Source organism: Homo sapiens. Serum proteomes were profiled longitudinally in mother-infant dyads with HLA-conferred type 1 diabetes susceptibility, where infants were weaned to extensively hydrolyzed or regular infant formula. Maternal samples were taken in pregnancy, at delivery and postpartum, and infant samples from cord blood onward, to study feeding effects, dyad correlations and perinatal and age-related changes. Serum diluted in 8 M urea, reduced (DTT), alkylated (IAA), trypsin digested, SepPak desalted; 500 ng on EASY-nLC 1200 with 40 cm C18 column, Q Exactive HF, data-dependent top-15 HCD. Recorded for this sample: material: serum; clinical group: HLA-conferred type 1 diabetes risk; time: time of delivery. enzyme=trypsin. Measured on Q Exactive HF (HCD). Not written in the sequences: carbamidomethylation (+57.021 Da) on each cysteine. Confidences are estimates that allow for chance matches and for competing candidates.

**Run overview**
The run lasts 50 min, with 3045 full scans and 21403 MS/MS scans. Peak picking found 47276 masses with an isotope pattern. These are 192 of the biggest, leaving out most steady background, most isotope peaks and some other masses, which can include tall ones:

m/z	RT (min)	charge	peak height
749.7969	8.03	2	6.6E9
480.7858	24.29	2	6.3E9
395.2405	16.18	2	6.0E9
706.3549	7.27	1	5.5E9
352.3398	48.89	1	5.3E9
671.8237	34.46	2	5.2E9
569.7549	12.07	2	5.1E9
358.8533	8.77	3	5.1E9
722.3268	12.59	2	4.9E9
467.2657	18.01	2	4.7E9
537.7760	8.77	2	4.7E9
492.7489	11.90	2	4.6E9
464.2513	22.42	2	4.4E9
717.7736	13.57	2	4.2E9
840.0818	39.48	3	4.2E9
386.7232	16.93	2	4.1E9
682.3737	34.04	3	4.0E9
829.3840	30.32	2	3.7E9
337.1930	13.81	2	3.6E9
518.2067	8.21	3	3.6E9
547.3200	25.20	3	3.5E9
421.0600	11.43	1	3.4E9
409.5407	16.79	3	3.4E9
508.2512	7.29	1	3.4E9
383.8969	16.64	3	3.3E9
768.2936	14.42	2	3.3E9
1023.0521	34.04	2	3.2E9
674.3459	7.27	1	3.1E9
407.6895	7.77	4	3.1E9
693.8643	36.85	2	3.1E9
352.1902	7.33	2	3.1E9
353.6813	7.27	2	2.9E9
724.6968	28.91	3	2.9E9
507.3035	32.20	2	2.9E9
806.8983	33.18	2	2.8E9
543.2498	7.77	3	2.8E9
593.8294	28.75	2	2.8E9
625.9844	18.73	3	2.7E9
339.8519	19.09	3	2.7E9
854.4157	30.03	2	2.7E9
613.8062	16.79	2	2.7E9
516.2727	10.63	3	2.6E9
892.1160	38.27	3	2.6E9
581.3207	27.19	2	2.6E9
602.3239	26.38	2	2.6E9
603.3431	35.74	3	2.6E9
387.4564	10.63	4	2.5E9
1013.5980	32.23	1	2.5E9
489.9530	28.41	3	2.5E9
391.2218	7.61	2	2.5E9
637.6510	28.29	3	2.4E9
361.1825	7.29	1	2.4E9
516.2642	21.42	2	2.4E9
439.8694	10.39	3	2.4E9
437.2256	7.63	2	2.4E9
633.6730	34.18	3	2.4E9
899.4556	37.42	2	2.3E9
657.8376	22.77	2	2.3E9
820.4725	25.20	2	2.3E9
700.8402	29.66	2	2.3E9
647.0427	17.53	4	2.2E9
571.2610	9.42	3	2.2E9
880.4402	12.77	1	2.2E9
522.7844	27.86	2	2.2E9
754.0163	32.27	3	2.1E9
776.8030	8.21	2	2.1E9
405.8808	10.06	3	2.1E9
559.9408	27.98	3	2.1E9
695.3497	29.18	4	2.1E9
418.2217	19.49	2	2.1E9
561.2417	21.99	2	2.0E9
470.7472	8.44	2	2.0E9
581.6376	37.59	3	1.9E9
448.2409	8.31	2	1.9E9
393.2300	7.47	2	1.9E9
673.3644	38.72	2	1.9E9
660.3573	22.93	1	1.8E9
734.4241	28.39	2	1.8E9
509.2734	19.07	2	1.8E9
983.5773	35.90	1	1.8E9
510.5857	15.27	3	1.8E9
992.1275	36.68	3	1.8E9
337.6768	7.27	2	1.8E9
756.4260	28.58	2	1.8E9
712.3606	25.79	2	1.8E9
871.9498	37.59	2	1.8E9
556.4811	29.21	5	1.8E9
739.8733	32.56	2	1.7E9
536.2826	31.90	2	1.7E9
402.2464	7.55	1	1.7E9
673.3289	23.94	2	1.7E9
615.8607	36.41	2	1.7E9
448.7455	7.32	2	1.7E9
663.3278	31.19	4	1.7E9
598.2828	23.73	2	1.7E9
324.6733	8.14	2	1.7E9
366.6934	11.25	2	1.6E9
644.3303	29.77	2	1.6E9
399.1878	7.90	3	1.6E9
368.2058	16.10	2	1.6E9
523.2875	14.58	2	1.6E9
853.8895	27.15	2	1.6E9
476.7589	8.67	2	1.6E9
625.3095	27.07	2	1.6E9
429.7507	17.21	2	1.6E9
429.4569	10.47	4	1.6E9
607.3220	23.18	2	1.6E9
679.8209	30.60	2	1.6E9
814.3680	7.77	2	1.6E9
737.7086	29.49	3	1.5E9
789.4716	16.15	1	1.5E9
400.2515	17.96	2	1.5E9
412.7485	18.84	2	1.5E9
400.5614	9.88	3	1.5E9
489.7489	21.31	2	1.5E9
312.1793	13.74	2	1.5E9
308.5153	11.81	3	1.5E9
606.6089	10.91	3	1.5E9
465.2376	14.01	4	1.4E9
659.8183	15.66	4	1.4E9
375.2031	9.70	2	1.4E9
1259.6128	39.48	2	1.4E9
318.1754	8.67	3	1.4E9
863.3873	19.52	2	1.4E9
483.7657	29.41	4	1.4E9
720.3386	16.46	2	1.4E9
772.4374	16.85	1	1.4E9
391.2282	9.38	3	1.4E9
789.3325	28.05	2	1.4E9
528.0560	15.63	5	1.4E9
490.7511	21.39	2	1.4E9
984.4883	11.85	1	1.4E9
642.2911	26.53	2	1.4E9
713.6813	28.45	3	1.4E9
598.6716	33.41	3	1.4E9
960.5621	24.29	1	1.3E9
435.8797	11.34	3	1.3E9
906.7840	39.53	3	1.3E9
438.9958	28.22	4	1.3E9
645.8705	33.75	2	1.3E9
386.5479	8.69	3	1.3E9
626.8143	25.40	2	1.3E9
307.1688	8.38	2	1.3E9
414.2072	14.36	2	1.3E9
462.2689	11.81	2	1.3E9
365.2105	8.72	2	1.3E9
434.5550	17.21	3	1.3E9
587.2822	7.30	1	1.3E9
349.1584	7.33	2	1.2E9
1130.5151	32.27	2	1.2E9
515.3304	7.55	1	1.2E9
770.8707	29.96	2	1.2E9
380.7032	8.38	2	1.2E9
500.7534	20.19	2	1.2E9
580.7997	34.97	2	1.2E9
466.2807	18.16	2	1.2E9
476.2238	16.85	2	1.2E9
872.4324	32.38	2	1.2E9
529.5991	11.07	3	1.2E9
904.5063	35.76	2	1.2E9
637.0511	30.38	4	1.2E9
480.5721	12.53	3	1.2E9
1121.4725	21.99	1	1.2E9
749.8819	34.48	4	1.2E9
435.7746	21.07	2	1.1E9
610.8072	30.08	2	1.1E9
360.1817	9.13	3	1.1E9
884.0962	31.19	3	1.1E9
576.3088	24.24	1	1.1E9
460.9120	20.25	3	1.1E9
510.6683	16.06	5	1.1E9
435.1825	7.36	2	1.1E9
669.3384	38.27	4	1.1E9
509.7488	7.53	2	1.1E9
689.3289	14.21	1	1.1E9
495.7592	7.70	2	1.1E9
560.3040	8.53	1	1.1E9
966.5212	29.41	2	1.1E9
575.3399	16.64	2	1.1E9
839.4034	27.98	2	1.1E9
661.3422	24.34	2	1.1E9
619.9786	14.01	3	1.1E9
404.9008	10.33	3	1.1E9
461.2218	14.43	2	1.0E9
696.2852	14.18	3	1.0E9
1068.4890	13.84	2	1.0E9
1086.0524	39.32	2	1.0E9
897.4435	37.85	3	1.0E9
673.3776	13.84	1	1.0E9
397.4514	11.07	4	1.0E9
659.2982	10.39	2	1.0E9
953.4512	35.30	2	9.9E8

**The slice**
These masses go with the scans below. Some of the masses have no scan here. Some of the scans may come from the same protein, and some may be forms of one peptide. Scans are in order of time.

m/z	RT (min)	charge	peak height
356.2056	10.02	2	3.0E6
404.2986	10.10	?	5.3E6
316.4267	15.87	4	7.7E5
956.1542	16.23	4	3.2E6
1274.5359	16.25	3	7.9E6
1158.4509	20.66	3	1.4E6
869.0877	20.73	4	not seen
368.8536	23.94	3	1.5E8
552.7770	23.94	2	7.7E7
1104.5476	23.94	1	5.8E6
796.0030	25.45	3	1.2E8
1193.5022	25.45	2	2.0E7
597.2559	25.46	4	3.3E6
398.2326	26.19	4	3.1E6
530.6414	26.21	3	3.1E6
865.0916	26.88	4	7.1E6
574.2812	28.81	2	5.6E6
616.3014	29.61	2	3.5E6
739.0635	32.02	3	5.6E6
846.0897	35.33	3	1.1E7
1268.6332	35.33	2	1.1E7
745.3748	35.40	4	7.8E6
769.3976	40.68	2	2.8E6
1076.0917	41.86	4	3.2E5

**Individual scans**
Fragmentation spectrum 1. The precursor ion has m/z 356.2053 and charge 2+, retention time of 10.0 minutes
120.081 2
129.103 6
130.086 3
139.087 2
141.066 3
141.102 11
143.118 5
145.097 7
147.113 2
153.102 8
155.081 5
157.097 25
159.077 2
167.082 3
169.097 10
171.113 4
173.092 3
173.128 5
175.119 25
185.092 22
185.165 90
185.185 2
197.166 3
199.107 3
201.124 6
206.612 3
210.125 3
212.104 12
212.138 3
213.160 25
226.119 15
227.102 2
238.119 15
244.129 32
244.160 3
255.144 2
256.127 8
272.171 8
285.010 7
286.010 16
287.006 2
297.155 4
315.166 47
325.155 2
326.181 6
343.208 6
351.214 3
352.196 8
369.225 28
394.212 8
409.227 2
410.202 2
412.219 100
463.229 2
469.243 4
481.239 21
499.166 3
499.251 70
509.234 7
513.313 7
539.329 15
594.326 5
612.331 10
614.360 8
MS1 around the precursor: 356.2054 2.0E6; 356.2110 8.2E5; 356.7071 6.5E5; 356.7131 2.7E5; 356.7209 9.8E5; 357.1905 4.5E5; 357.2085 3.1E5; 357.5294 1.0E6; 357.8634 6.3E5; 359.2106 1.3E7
What it could be: {"VLSPAD[Dehydrated]K": 0.90}
Fragment assignments: 147.113 y1+ | 244.129 y2+ | 315.166 y3+ | 412.219 y4+ | 206.612 y4++ | 499.251 y5+ | 612.331 y6+ | 213.160 b2+ | 129.103 y1-H2O+ | 130.086 y1-NH3+ | 226.119 y2-H2O+ | 227.102 y2-NH3+ | 297.155 y3-H2O+ | 394.212 y4-H2O+ | 481.239 y5-H2O+ | 594.326 y6-H2O+ | 185.165 a2+ | 141.102 int. PA-CO | 157.097 int. SP-CO | 167.082 int. SP-H2O | 169.097 int. PA | 173.128 int. LS-CO | 185.092 int. SP | 201.124 int. LS | 238.119 int. SPA-H2O | 256.127 int. SPA

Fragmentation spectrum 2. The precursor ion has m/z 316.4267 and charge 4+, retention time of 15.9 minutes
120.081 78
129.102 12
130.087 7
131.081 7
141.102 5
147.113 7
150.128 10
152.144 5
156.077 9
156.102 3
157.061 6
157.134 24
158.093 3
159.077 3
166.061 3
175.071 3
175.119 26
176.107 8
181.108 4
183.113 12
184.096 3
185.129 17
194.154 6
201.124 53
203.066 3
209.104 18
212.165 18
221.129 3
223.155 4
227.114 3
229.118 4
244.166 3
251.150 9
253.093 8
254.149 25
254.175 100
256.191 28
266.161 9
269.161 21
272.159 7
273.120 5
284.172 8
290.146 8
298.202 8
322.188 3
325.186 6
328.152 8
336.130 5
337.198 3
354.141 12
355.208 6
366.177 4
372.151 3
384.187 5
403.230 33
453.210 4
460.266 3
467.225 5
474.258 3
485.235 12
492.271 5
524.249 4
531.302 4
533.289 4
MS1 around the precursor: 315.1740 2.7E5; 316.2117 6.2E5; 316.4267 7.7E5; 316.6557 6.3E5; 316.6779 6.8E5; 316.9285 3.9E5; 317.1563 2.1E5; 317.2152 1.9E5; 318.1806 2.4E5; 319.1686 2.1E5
What it could be: {"ALSALSDLHAHK": 0.95}
Fragment assignments: 147.113 y1+ | 284.172 y2+ | 355.208 y3+ | 492.271 y4+ | 185.129 b2+ | 272.159 b3+ | 129.102 y1-H2O+ | 130.087 y1-NH3+ | 266.161 y2-H2O+ | 337.198 y3-H2O+ | 474.258 y4-H2O+ | 254.149 b3-H2O+ | 325.186 b4-H2O+ | 157.134 a2+ | 244.166 a3+

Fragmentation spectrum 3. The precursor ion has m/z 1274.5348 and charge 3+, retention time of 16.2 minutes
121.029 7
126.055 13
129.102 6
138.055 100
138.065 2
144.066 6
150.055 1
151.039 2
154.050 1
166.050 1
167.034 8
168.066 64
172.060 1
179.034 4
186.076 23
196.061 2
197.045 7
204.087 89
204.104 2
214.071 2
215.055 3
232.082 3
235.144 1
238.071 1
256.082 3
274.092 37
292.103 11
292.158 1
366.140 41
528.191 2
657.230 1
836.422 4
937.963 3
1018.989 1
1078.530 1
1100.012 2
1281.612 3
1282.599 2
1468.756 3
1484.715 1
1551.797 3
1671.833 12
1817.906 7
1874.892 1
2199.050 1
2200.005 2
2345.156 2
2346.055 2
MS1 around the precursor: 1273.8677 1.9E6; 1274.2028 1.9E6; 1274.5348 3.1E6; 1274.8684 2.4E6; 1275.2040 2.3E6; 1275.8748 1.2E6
What it could be: no peptide assigned

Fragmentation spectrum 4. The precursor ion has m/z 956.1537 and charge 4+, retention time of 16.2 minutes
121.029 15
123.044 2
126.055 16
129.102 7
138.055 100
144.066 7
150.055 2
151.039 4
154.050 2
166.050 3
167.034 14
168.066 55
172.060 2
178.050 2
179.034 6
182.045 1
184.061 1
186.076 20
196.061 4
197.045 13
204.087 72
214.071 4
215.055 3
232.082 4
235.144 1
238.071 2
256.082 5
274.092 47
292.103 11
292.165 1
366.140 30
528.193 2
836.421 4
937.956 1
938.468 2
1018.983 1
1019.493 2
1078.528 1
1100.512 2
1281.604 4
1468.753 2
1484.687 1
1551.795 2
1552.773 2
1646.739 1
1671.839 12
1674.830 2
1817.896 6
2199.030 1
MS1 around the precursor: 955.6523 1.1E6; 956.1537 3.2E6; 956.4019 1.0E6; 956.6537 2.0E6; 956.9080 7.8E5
What it could be: none found

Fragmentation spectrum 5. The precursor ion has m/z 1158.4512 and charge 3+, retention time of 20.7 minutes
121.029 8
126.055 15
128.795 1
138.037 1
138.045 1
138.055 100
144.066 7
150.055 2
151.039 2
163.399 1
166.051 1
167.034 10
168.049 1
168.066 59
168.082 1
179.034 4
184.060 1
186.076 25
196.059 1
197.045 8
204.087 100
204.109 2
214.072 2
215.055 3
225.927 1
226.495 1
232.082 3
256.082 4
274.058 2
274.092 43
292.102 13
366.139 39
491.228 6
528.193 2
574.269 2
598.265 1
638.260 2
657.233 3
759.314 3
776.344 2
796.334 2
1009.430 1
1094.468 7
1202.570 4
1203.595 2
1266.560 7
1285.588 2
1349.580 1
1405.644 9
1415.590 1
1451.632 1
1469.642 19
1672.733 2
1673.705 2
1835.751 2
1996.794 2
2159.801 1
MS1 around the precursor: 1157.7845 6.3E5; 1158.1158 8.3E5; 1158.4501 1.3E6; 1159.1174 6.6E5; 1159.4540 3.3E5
What it could be: {"LGN[Glycan:HexNAc4Hex5NeuAc2]WSAM[Oxidation]PSCK at M+2": 0.90}
Fragment assignments: 491.228 y4+ | 638.260 y5+ | 796.334 y7+ | 776.344 b7+ | 574.269 y5-CH4SO+ | 759.314 b7-NH3+ | 138.055 ox HexNAc fragment | 144.066 ox HexNAc fragment | 168.066 ox HexNAc-2H2O | 186.076 ox HexNAc-H2O | 204.087 ox HexNAc | 274.092 ox NeuAc-H2O | 292.102 ox NeuAc | 366.139 ox HexHexNAc | 528.193 ox Hex2HexNAc | 657.233 ox HexHexNAcNeuAc | 1266.560 Y0+ | 1469.642 Y1+ | 1672.733 Y2+ | 1996.794 Y4+

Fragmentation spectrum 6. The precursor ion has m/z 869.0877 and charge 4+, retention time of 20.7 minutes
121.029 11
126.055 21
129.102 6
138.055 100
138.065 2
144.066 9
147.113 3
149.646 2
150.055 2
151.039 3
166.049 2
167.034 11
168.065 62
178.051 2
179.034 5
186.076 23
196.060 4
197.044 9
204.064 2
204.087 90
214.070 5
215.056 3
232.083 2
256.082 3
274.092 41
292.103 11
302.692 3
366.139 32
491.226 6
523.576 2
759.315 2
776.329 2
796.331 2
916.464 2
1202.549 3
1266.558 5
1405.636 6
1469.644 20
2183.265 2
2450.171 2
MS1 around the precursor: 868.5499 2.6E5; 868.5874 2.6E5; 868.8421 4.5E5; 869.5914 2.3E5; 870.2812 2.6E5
What it could be: {"LGN[Glycan:HexNAc4Hex5NeuAc2]WSAM[Oxidation]PSCK at M+2": 0.90}
Fragment assignments: 147.113 y1+ | 491.226 y4+ | 796.331 y7+ | 776.329 b7+ | 129.102 y1-H2O+ | 759.315 b7-NH3+ | 138.055 ox HexNAc fragment | 144.066 ox HexNAc fragment | 168.065 ox HexNAc-2H2O | 186.076 ox HexNAc-H2O | 204.087 ox HexNAc | 274.092 ox NeuAc-H2O | 292.103 ox NeuAc | 366.139 ox HexHexNAc | 1266.558 Y0+ | 1469.644 Y1+

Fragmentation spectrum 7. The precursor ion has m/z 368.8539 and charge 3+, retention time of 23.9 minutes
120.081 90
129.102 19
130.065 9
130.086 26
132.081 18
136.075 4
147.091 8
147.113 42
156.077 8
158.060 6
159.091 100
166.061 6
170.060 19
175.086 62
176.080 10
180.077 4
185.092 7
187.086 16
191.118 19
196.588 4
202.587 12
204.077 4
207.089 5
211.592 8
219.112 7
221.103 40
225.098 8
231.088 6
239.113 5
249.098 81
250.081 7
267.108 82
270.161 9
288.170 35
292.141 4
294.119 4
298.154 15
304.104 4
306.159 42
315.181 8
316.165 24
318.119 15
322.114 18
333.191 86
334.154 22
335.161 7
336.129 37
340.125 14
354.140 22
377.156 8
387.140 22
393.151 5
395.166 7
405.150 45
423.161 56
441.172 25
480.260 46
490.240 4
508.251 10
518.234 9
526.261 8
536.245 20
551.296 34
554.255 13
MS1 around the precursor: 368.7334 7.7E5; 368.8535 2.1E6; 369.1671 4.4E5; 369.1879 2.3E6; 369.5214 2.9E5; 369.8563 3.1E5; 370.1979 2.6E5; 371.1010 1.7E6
What it could be: {"EHSSLAFWK": 0.99}
Fragment assignments: 147.113 y1+ | 333.191 y2+ | 480.260 y3+ | 551.296 y4+ | 267.108 b2+ | 354.140 b3+ | 441.172 b4+ | 554.255 b5+ | 129.102 y1-H2O+ | 130.086 y1-NH3+ | 315.181 y2-H2O+ | 316.165 y2-NH3+ | 249.098 b2-H2O+ | 336.129 b3-H2O+ | 423.161 b4-H2O+ | 536.245 b5-H2O+ | 239.113 a2+ | 526.261 a5+ | 191.118 int. AF-CO | 207.089 int. HS-H2O | 219.112 int. AF | 225.098 int. HS | 306.159 int. FW-CO | 334.154 int. FW | 120.081 immonium F | 159.091 immonium W

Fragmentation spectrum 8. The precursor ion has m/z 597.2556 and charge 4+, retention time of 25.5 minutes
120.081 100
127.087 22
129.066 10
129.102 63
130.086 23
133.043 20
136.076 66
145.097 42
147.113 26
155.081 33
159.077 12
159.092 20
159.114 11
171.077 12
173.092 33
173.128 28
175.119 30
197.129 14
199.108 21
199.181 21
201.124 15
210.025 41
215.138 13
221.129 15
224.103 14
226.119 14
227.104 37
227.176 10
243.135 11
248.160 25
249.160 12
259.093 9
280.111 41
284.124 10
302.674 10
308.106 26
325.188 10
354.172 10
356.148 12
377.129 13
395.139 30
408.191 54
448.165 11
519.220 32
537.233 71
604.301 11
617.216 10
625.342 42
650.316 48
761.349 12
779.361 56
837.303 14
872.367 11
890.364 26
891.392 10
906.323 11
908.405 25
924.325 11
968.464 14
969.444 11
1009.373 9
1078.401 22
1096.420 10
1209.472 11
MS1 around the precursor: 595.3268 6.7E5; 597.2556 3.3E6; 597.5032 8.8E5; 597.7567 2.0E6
What it could be: {"ATFGCHDGYSLDGPEEIECTK": 0.99}
Fragment assignments: 147.113 y1+ | 248.160 y2+ | 408.191 y3+ | 537.233 y4+ | 650.316 y5+ | 779.361 y6+ | 908.405 y7+ | 173.092 b2+ | 1009.373 b9+ | 1096.420 b10+ | 129.102 y1-H2O+ | 130.086 y1-NH3+ | 519.220 y4-H2O+ | 761.349 y6-H2O+ | 155.081 b2-H2O+ | 1078.401 b10-H2O+ | 145.097 a2+ | 173.128 int. SL-CO | 199.108 int. PE-CO | 201.124 int. SL | 215.138 int. EI-CO | 227.104 int. PE | 243.135 int. EI | 259.093 int. EE | 284.124 int. GPE | 120.081 immonium F | 133.043 immonium C(cam) | 136.076 immonium Y

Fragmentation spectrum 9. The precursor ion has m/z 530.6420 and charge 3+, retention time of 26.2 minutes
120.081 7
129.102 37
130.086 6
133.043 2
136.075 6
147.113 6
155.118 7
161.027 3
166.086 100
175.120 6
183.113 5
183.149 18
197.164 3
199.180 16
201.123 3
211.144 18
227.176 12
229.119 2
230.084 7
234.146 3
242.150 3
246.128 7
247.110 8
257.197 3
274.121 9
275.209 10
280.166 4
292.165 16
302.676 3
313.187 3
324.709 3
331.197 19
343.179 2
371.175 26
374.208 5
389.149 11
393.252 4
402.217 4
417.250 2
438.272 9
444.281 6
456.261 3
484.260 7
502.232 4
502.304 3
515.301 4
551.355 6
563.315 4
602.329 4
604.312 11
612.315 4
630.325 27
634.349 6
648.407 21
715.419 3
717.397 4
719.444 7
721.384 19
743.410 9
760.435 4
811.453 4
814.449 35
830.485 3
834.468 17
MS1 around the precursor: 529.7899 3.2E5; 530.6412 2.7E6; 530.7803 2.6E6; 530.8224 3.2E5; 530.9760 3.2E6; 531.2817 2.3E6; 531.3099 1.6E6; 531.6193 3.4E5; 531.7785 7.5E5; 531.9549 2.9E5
What it could be: {"KICLDLQAPLYKK": 0.99}
Fragment assignments: 147.113 y1+ | 275.209 y2+ | 438.272 y3+ | 551.355 y4+ | 648.407 y5+ | 324.709 y5++ | 719.444 y6+ | 402.217 b3+ | 515.301 b4+ | 630.325 b5+ | 743.410 b6+ | 129.102 y1-H2O+ | 130.086 y1-NH3+ | 257.197 y2-H2O+ | 830.485 y7-NH3+ | 612.315 b5-H2O+ | 602.329 a5+ | 715.419 a6+ | 133.043 immonium C(cam) | 136.075 immonium Y
Looks chimeric with: VM[Oxidation]PICLPSK, 2+, precursor 530.78. Ions: 234.146 y2+ | 247.110 b2+ | 331.197 y3+ | 444.281 y4+ | 604.312 y5+ | 717.397 y6+ | 814.449 y7+

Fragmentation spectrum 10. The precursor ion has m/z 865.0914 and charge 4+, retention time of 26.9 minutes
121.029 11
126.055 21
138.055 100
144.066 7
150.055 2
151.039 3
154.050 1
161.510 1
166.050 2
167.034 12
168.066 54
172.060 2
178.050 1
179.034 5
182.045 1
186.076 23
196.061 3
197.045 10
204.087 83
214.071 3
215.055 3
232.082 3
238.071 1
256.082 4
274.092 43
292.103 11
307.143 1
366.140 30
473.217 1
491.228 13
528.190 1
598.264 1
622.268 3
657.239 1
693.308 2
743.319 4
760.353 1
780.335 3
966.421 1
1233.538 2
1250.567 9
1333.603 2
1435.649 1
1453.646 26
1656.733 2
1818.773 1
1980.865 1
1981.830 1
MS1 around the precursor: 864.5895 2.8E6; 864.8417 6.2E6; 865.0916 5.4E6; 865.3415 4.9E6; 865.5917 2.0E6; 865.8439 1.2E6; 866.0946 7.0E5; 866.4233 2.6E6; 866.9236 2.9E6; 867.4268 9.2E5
What it could be: {"LGN[Glycan:HexNAc4Hex5NeuAc2]WSAMPSCK at M+2": 0.90}
Fragment assignments: 307.143 y2+ | 491.228 y4+ | 622.268 y5+ | 693.308 y6+ | 780.335 y7+ | 966.421 y8+ | 760.353 b7+ | 473.217 y4-H2O+ | 743.319 b7-NH3+ | 138.055 ox HexNAc fragment | 144.066 ox HexNAc fragment | 168.066 ox HexNAc-2H2O | 186.076 ox HexNAc-H2O | 204.087 ox HexNAc | 274.092 ox NeuAc-H2O | 292.103 ox NeuAc | 366.140 ox HexHexNAc | 528.190 ox Hex2HexNAc | 657.239 ox HexHexNAcNeuAc | 1250.567 Y0+ | 1453.646 Y1+ | 1656.733 Y2+ | 1818.773 Y3+

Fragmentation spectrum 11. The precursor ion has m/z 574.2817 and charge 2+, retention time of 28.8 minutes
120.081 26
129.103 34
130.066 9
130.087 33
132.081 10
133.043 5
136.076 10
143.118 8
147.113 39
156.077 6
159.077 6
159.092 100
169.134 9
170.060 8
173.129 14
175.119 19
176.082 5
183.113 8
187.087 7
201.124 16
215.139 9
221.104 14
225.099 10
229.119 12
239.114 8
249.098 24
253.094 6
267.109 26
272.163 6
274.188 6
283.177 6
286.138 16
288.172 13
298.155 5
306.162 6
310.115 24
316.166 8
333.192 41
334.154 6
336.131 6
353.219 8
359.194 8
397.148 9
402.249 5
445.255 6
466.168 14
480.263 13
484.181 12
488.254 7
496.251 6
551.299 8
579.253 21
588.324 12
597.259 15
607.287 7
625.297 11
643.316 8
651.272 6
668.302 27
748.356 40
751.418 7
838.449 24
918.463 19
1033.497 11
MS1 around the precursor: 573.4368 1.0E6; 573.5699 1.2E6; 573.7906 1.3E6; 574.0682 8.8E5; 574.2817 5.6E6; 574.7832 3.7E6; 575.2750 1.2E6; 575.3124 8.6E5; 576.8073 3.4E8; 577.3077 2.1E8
Relative to scan 7, the neutral mass is about 43.01 Da heavier. Recurring here: that scan's y1+, y2+, y3+ and y4+. Moved by the same mass: that scan's b2+ to 310.115, b3+ to 397.148, b4+ to 484.181, b5+ to 597.259.
What it could be: {"[Carbamyl]-EHSSLAFWK": 0.90}
Fragment assignments: 147.113 y1+ | 333.192 y2+ | 480.263 y3+ | 551.299 y4+ | 751.418 y6+ | 838.449 y7+ | 488.254 y8++ | 310.115 b2+ | 397.148 b3+ | 484.181 b4+ | 597.259 b5+ | 668.302 b6+ | 129.103 y1-H2O+ | 130.087 y1-NH3+ | 316.166 y2-NH3+ | 466.168 b4-H2O+ | 579.253 b5-H2O+ | 173.129 int. SL-CO | 183.113 int. SL-H2O | 201.124 int. SL | 225.099 int. HS | 272.163 int. SLA | 306.162 int. FW-CO | 334.154 int. FW | 359.194 int. SSLA | 120.081 immonium F | 159.092 immonium W

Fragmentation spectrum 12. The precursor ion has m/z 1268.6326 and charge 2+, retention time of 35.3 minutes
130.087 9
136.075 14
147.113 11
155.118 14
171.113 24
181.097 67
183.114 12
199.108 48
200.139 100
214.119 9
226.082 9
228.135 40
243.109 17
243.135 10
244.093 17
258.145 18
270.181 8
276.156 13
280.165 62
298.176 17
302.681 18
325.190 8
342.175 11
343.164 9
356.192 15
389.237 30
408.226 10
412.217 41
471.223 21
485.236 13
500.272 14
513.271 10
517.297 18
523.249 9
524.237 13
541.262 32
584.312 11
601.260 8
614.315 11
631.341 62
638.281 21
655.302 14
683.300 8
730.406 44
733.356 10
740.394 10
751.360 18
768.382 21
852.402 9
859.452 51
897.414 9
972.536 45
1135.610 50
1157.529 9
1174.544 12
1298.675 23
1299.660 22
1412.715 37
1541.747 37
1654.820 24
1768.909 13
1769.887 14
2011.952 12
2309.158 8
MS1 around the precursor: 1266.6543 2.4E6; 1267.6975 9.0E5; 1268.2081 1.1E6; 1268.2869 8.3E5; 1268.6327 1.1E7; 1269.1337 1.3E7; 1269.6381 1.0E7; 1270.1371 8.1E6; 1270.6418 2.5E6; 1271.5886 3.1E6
What it could be: {"NIPTVNENLENYYLEVNQLEK": 0.99}
Fragment assignments: 147.113 y1+ | 276.156 y2+ | 389.237 y3+ | 517.297 y4+ | 631.341 y5+ | 730.406 y6+ | 859.452 y7+ | 972.536 y8+ | 1135.610 y9+ | 1298.675 y10+ | 1412.715 y11+ | 1541.747 y12+ | 1654.820 y13+ | 1768.909 y14+ | 2011.952 y16+ | 2309.158 y19+ | 228.135 b2+ | 325.190 b3+ | 768.382 b7+ | 130.087 y1-NH3+ | 258.145 y2-H2O+ | 500.272 y4-NH3+ | 614.315 y5-NH3+ | 408.226 b4-H2O+ | 751.360 b7-NH3+ | 200.139 a2+ | 740.394 a7+ | 171.113 int. PT-CO | 181.097 int. PT-H2O | 199.108 int. PT | 214.119 int. VN | 226.082 int. NE-H2O | 243.109 int. NQ | 243.135 int. LE | 244.093 int. NE | 280.165 int. PTV-H2O | 298.176 int. PTV | 342.175 int. VNQ | 343.164 int. VNE | 356.192 int. NQL | 412.217 int. PTVN | 471.223 int. NENL | 485.236 int. NQLE | 541.262 int. PTVNE | 655.302 int. PTVNEN | 136.075 immonium Y

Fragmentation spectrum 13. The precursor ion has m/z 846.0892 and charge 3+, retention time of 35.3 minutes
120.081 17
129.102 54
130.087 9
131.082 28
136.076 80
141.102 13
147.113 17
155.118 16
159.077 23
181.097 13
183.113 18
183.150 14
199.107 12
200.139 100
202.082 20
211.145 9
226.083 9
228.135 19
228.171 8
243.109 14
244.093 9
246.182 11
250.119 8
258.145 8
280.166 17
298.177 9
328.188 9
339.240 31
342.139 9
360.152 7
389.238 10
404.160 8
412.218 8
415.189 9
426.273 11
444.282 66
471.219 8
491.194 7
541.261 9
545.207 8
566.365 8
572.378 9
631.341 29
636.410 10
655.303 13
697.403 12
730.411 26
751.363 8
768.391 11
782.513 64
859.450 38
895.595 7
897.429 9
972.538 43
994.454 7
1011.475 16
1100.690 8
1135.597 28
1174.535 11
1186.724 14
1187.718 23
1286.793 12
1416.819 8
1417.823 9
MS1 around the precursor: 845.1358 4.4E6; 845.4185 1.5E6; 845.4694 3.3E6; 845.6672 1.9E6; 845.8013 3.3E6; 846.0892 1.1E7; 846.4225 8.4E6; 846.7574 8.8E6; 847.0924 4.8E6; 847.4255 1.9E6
Same neutral mass as scan 12, at another charge and at about the same time. Recurring here: that scan's b7+, y1+, y3+, y5+, y6+, y7+, y8+ and y9+.
What it could be: {"NIPTVNENLENYYLEVNQLEK": 0.90}
Fragment assignments: 147.113 y1+ | 389.238 y3+ | 631.341 y5+ | 730.411 y6+ | 859.450 y7+ | 972.538 y8+ | 1135.597 y9+ | 228.135 b2+ | 768.391 b7+ | 129.102 y1-H2O+ | 130.087 y1-NH3+ | 258.145 y2-H2O+ | 751.363 b7-NH3+ | 200.139 a2+ | 280.166 int. PTV-H2O | 298.177 int. PTV | 412.218 int. PTVN | 471.219 int. NENL | 541.261 int. PTVNE | 655.303 int. PTVNEN | 136.076 immonium Y
Looks chimeric with: SASNMAIVDVKMVSGFIPLKPTVK, 3+, precursor 844.80. Ions: 159.077 b2+ | 246.182 y2+ | 360.152 b4+ | 444.282 y4+ | 491.194 b5+ | 572.378 y5+ | 782.513 y7+ | 895.595 y8+ | 1186.724 y11+

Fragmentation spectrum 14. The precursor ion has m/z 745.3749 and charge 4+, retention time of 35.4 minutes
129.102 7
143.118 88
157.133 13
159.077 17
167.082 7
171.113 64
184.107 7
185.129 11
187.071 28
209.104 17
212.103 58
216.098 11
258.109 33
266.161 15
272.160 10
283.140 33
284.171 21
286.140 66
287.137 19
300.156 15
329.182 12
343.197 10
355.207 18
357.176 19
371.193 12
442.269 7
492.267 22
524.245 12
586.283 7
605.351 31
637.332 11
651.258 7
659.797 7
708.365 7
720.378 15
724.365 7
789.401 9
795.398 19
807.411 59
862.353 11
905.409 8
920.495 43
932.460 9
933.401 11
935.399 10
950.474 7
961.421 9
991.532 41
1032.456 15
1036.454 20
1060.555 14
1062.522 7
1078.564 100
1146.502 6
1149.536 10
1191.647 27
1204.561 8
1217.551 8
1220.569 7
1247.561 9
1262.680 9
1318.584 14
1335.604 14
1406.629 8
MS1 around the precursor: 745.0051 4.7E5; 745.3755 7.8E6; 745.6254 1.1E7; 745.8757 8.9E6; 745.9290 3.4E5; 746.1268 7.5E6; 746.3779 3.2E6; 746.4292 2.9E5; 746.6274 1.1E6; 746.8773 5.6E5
What it could be: {"VADALTNAVAHVD[Dehydrated]DMPNALSALSDLHAHK": 0.40, "VADALTNAVAHVDD[Dehydrated]MPNALSALSDLHAHK": 0.40, "VADALT[Dehydrated]NAVAHVDDMPNALSALSDLHAHK": 0.05, "other": 0.15}
These differ only in where the modification sits.
Fragment assignments, assuming the first: 284.171 y2+ | 355.207 y3+ | 492.267 y4+ | 605.351 y5+ | 720.378 y6+ | 807.411 y7+ | 920.495 y8+ | 991.532 y9+ | 1078.564 y10+ | 1191.647 y11+ | 1262.680 y12+ | 1062.522 y20++ | 171.113 b2+ | 286.140 b3+ | 357.176 b4+ | 129.102 y1-H2O+ | 266.161 y2-H2O+ | 789.401 y7-H2O+ | 1060.555 y10-H2O+ | 143.118 a2+ | 329.182 a4+ | 157.133 int. AL-CO | 159.077 int. SA | 184.107 int. PN-CO | 185.129 int. AL | 187.071 int. AD | 209.104 int. AH | 212.103 int. PN | 216.098 int. TN | 258.109 int. ADA | 272.160 int. ALS | 283.140 int. PNA | 287.137 int. TNA | 300.156 int. DAL | 343.197 int. ALSA | 371.193 int. ADAL

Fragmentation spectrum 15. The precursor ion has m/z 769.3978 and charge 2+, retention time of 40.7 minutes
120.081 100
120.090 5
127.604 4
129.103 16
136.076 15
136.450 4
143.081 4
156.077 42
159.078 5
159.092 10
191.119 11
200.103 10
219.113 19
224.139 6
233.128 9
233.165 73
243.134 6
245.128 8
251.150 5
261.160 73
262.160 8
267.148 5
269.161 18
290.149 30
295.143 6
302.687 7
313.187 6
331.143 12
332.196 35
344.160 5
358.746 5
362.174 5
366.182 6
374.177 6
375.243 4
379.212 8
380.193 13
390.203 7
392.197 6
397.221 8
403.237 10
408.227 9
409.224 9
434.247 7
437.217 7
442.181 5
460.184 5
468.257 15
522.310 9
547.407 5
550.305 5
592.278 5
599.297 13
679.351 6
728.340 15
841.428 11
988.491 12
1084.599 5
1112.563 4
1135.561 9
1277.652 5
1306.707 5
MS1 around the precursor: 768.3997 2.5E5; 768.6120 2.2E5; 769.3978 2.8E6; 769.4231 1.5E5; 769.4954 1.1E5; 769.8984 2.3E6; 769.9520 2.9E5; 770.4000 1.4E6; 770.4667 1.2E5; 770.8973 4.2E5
What it could be: {"LFAAFFLEMAQLH": 0.99}
Fragment assignments: 156.077 y1+ | 269.161 y2+ | 397.221 y3+ | 468.257 y4+ | 599.297 y5+ | 728.340 y6+ | 841.428 y7+ | 988.491 y8+ | 1135.561 y9+ | 261.160 b2+ | 332.196 b3+ | 403.237 b4+ | 550.305 b5+ | 251.150 y2-H2O+ | 379.212 y3-H2O+ | 380.193 y3-NH3+ | 233.165 a2+ | 375.243 a4+ | 522.310 a5+ | 143.081 int. AA | 191.119 int. FA-CO | 200.103 int. AQ | 219.113 int. FA | 243.134 int. LE | 267.148 int. FF-CO | 290.149 int. FAA | 295.143 int. FF | 313.187 int. AQL | 331.143 int. MAQ | 366.182 int. AFF | 374.177 int. LEM | 390.203 int. FLE | 408.227 int. FFL | 437.217 int. FAAF | 460.184 int. EMAQ | 120.081 immonium F

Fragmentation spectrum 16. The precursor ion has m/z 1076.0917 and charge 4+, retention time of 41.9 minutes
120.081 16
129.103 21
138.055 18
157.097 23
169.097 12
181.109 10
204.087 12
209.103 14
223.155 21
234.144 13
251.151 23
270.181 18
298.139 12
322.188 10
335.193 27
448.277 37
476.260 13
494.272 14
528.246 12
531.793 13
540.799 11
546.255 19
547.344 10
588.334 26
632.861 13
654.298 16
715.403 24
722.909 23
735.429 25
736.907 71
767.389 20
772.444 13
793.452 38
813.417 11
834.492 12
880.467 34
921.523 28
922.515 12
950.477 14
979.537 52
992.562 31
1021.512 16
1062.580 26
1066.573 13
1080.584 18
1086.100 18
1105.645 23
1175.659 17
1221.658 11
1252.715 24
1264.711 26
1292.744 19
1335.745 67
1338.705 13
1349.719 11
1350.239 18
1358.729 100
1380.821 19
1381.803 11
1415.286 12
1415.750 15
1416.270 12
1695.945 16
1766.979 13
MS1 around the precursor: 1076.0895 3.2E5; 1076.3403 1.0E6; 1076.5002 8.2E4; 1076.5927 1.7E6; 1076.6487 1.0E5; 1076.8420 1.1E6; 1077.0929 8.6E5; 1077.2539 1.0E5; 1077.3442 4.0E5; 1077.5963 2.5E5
What it could be: {"[Carbamyl]-LLSHCLLVTLAAHLPAEFTPAVHASLDKFLASVSTVLTSK": 0.85, "other": 0.15}
Fragment assignments: 234.144 y2+ | 335.193 y3+ | 448.277 y4+ | 547.344 y5+ | 735.429 y7+ | 834.492 y8+ | 921.523 y9+ | 992.562 y10+ | 1105.645 y11+ | 1252.715 y12+ | 1380.821 y13+ | 1695.945 y16+ | 1766.979 y17+ | 1086.100 y21++ | 1358.729 y26++ | 1415.286 y27++ | 157.097 b1+ | 270.181 b2+ | 494.272 b4+ | 654.298 b5+ | 767.389 b6+ | 880.467 b7+ | 979.537 b8+ | 1080.584 b9+ | 540.799 b9++ | 1264.711 b11+ | 632.861 b11++ | 1335.745 b12+ | 736.907 b13++ | 793.452 b14++ | 1349.719 y26-H2O++ | 476.260 b4-H2O+ | 1062.580 b9-H2O+ | 531.793 b9-H2O++ | 1175.659 b10-H2O+ | 588.334 b10-H2O++ | 129.103 a1+ | 169.097 int. PA | 181.109 int. AH-CO | 209.103 int. AH | 223.155 int. HL-CO | 251.151 int. HL | 298.139 int. PAE | 322.188 int. AHL | 546.255 int. PAEFT | 120.081 immonium F

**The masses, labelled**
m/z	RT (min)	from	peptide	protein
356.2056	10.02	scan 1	VLSPAD[Dehydrated]K	HBA1 (or a close relative)
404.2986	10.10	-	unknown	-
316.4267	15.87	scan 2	ALSALSDLHAHK	HBA1 (or a close relative)
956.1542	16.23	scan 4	unknown	-
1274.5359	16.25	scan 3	unknown	-
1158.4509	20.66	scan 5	LGN[Glycan:HexNAc4Hex5NeuAc2]WSAM[Oxidation]PSCK at M+2	APOH
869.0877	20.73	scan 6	LGN[Glycan:HexNAc4Hex5NeuAc2]WSAM[Oxidation]PSCK at M+2	APOH
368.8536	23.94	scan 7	EHSSLAFWK	APOH
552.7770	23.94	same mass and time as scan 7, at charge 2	EHSSLAFWK	APOH
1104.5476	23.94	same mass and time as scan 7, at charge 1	EHSSLAFWK	APOH
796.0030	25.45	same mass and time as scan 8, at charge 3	ATFGCHDGYSLDGPEEIECTK	APOH
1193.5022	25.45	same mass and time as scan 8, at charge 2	ATFGCHDGYSLDGPEEIECTK	APOH
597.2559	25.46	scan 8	ATFGCHDGYSLDGPEEIECTK	APOH
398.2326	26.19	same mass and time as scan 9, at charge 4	KICLDLQAPLYKK	PF4
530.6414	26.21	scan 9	KICLDLQAPLYKK	PF4
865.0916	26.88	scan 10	LGN[Glycan:HexNAc4Hex5NeuAc2]WSAMPSCK at M+2	APOH
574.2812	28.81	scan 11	[Carbamyl]-EHSSLAFWK	APOH
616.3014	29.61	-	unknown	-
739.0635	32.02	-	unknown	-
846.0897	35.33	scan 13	NIPTVNENLENYYLEVNQLEK	LUM
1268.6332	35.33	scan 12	NIPTVNENLENYYLEVNQLEK	LUM
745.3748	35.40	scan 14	VADALTNAVAHVD[Dehydrated]DMPNALSALSDLHAHK (site uncertain)	HBA1 (or a close relative)
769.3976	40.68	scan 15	LFAAFFLEMAQLH	CNDP1
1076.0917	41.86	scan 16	[Carbamyl]-LLSHCLLVTLAAHLPAEFTPAVHASLDKFLASVSTVLTSK	HBA1 (or a close relative)

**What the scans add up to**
- Scans 1, 2, 14 and 16: 4 peptides of Hemoglobin subunit alpha (HBA1, P69905). These scans cover residues 2-8, 63-91 and 101-140 of its 142 residues.
- Scans 5, 6, 7, 8, 10 and 11: 3 peptides of Beta-2-glycoprotein 1 (APOH, P02749). These scans cover residues 230-261 and 328-336 of its 345 residues.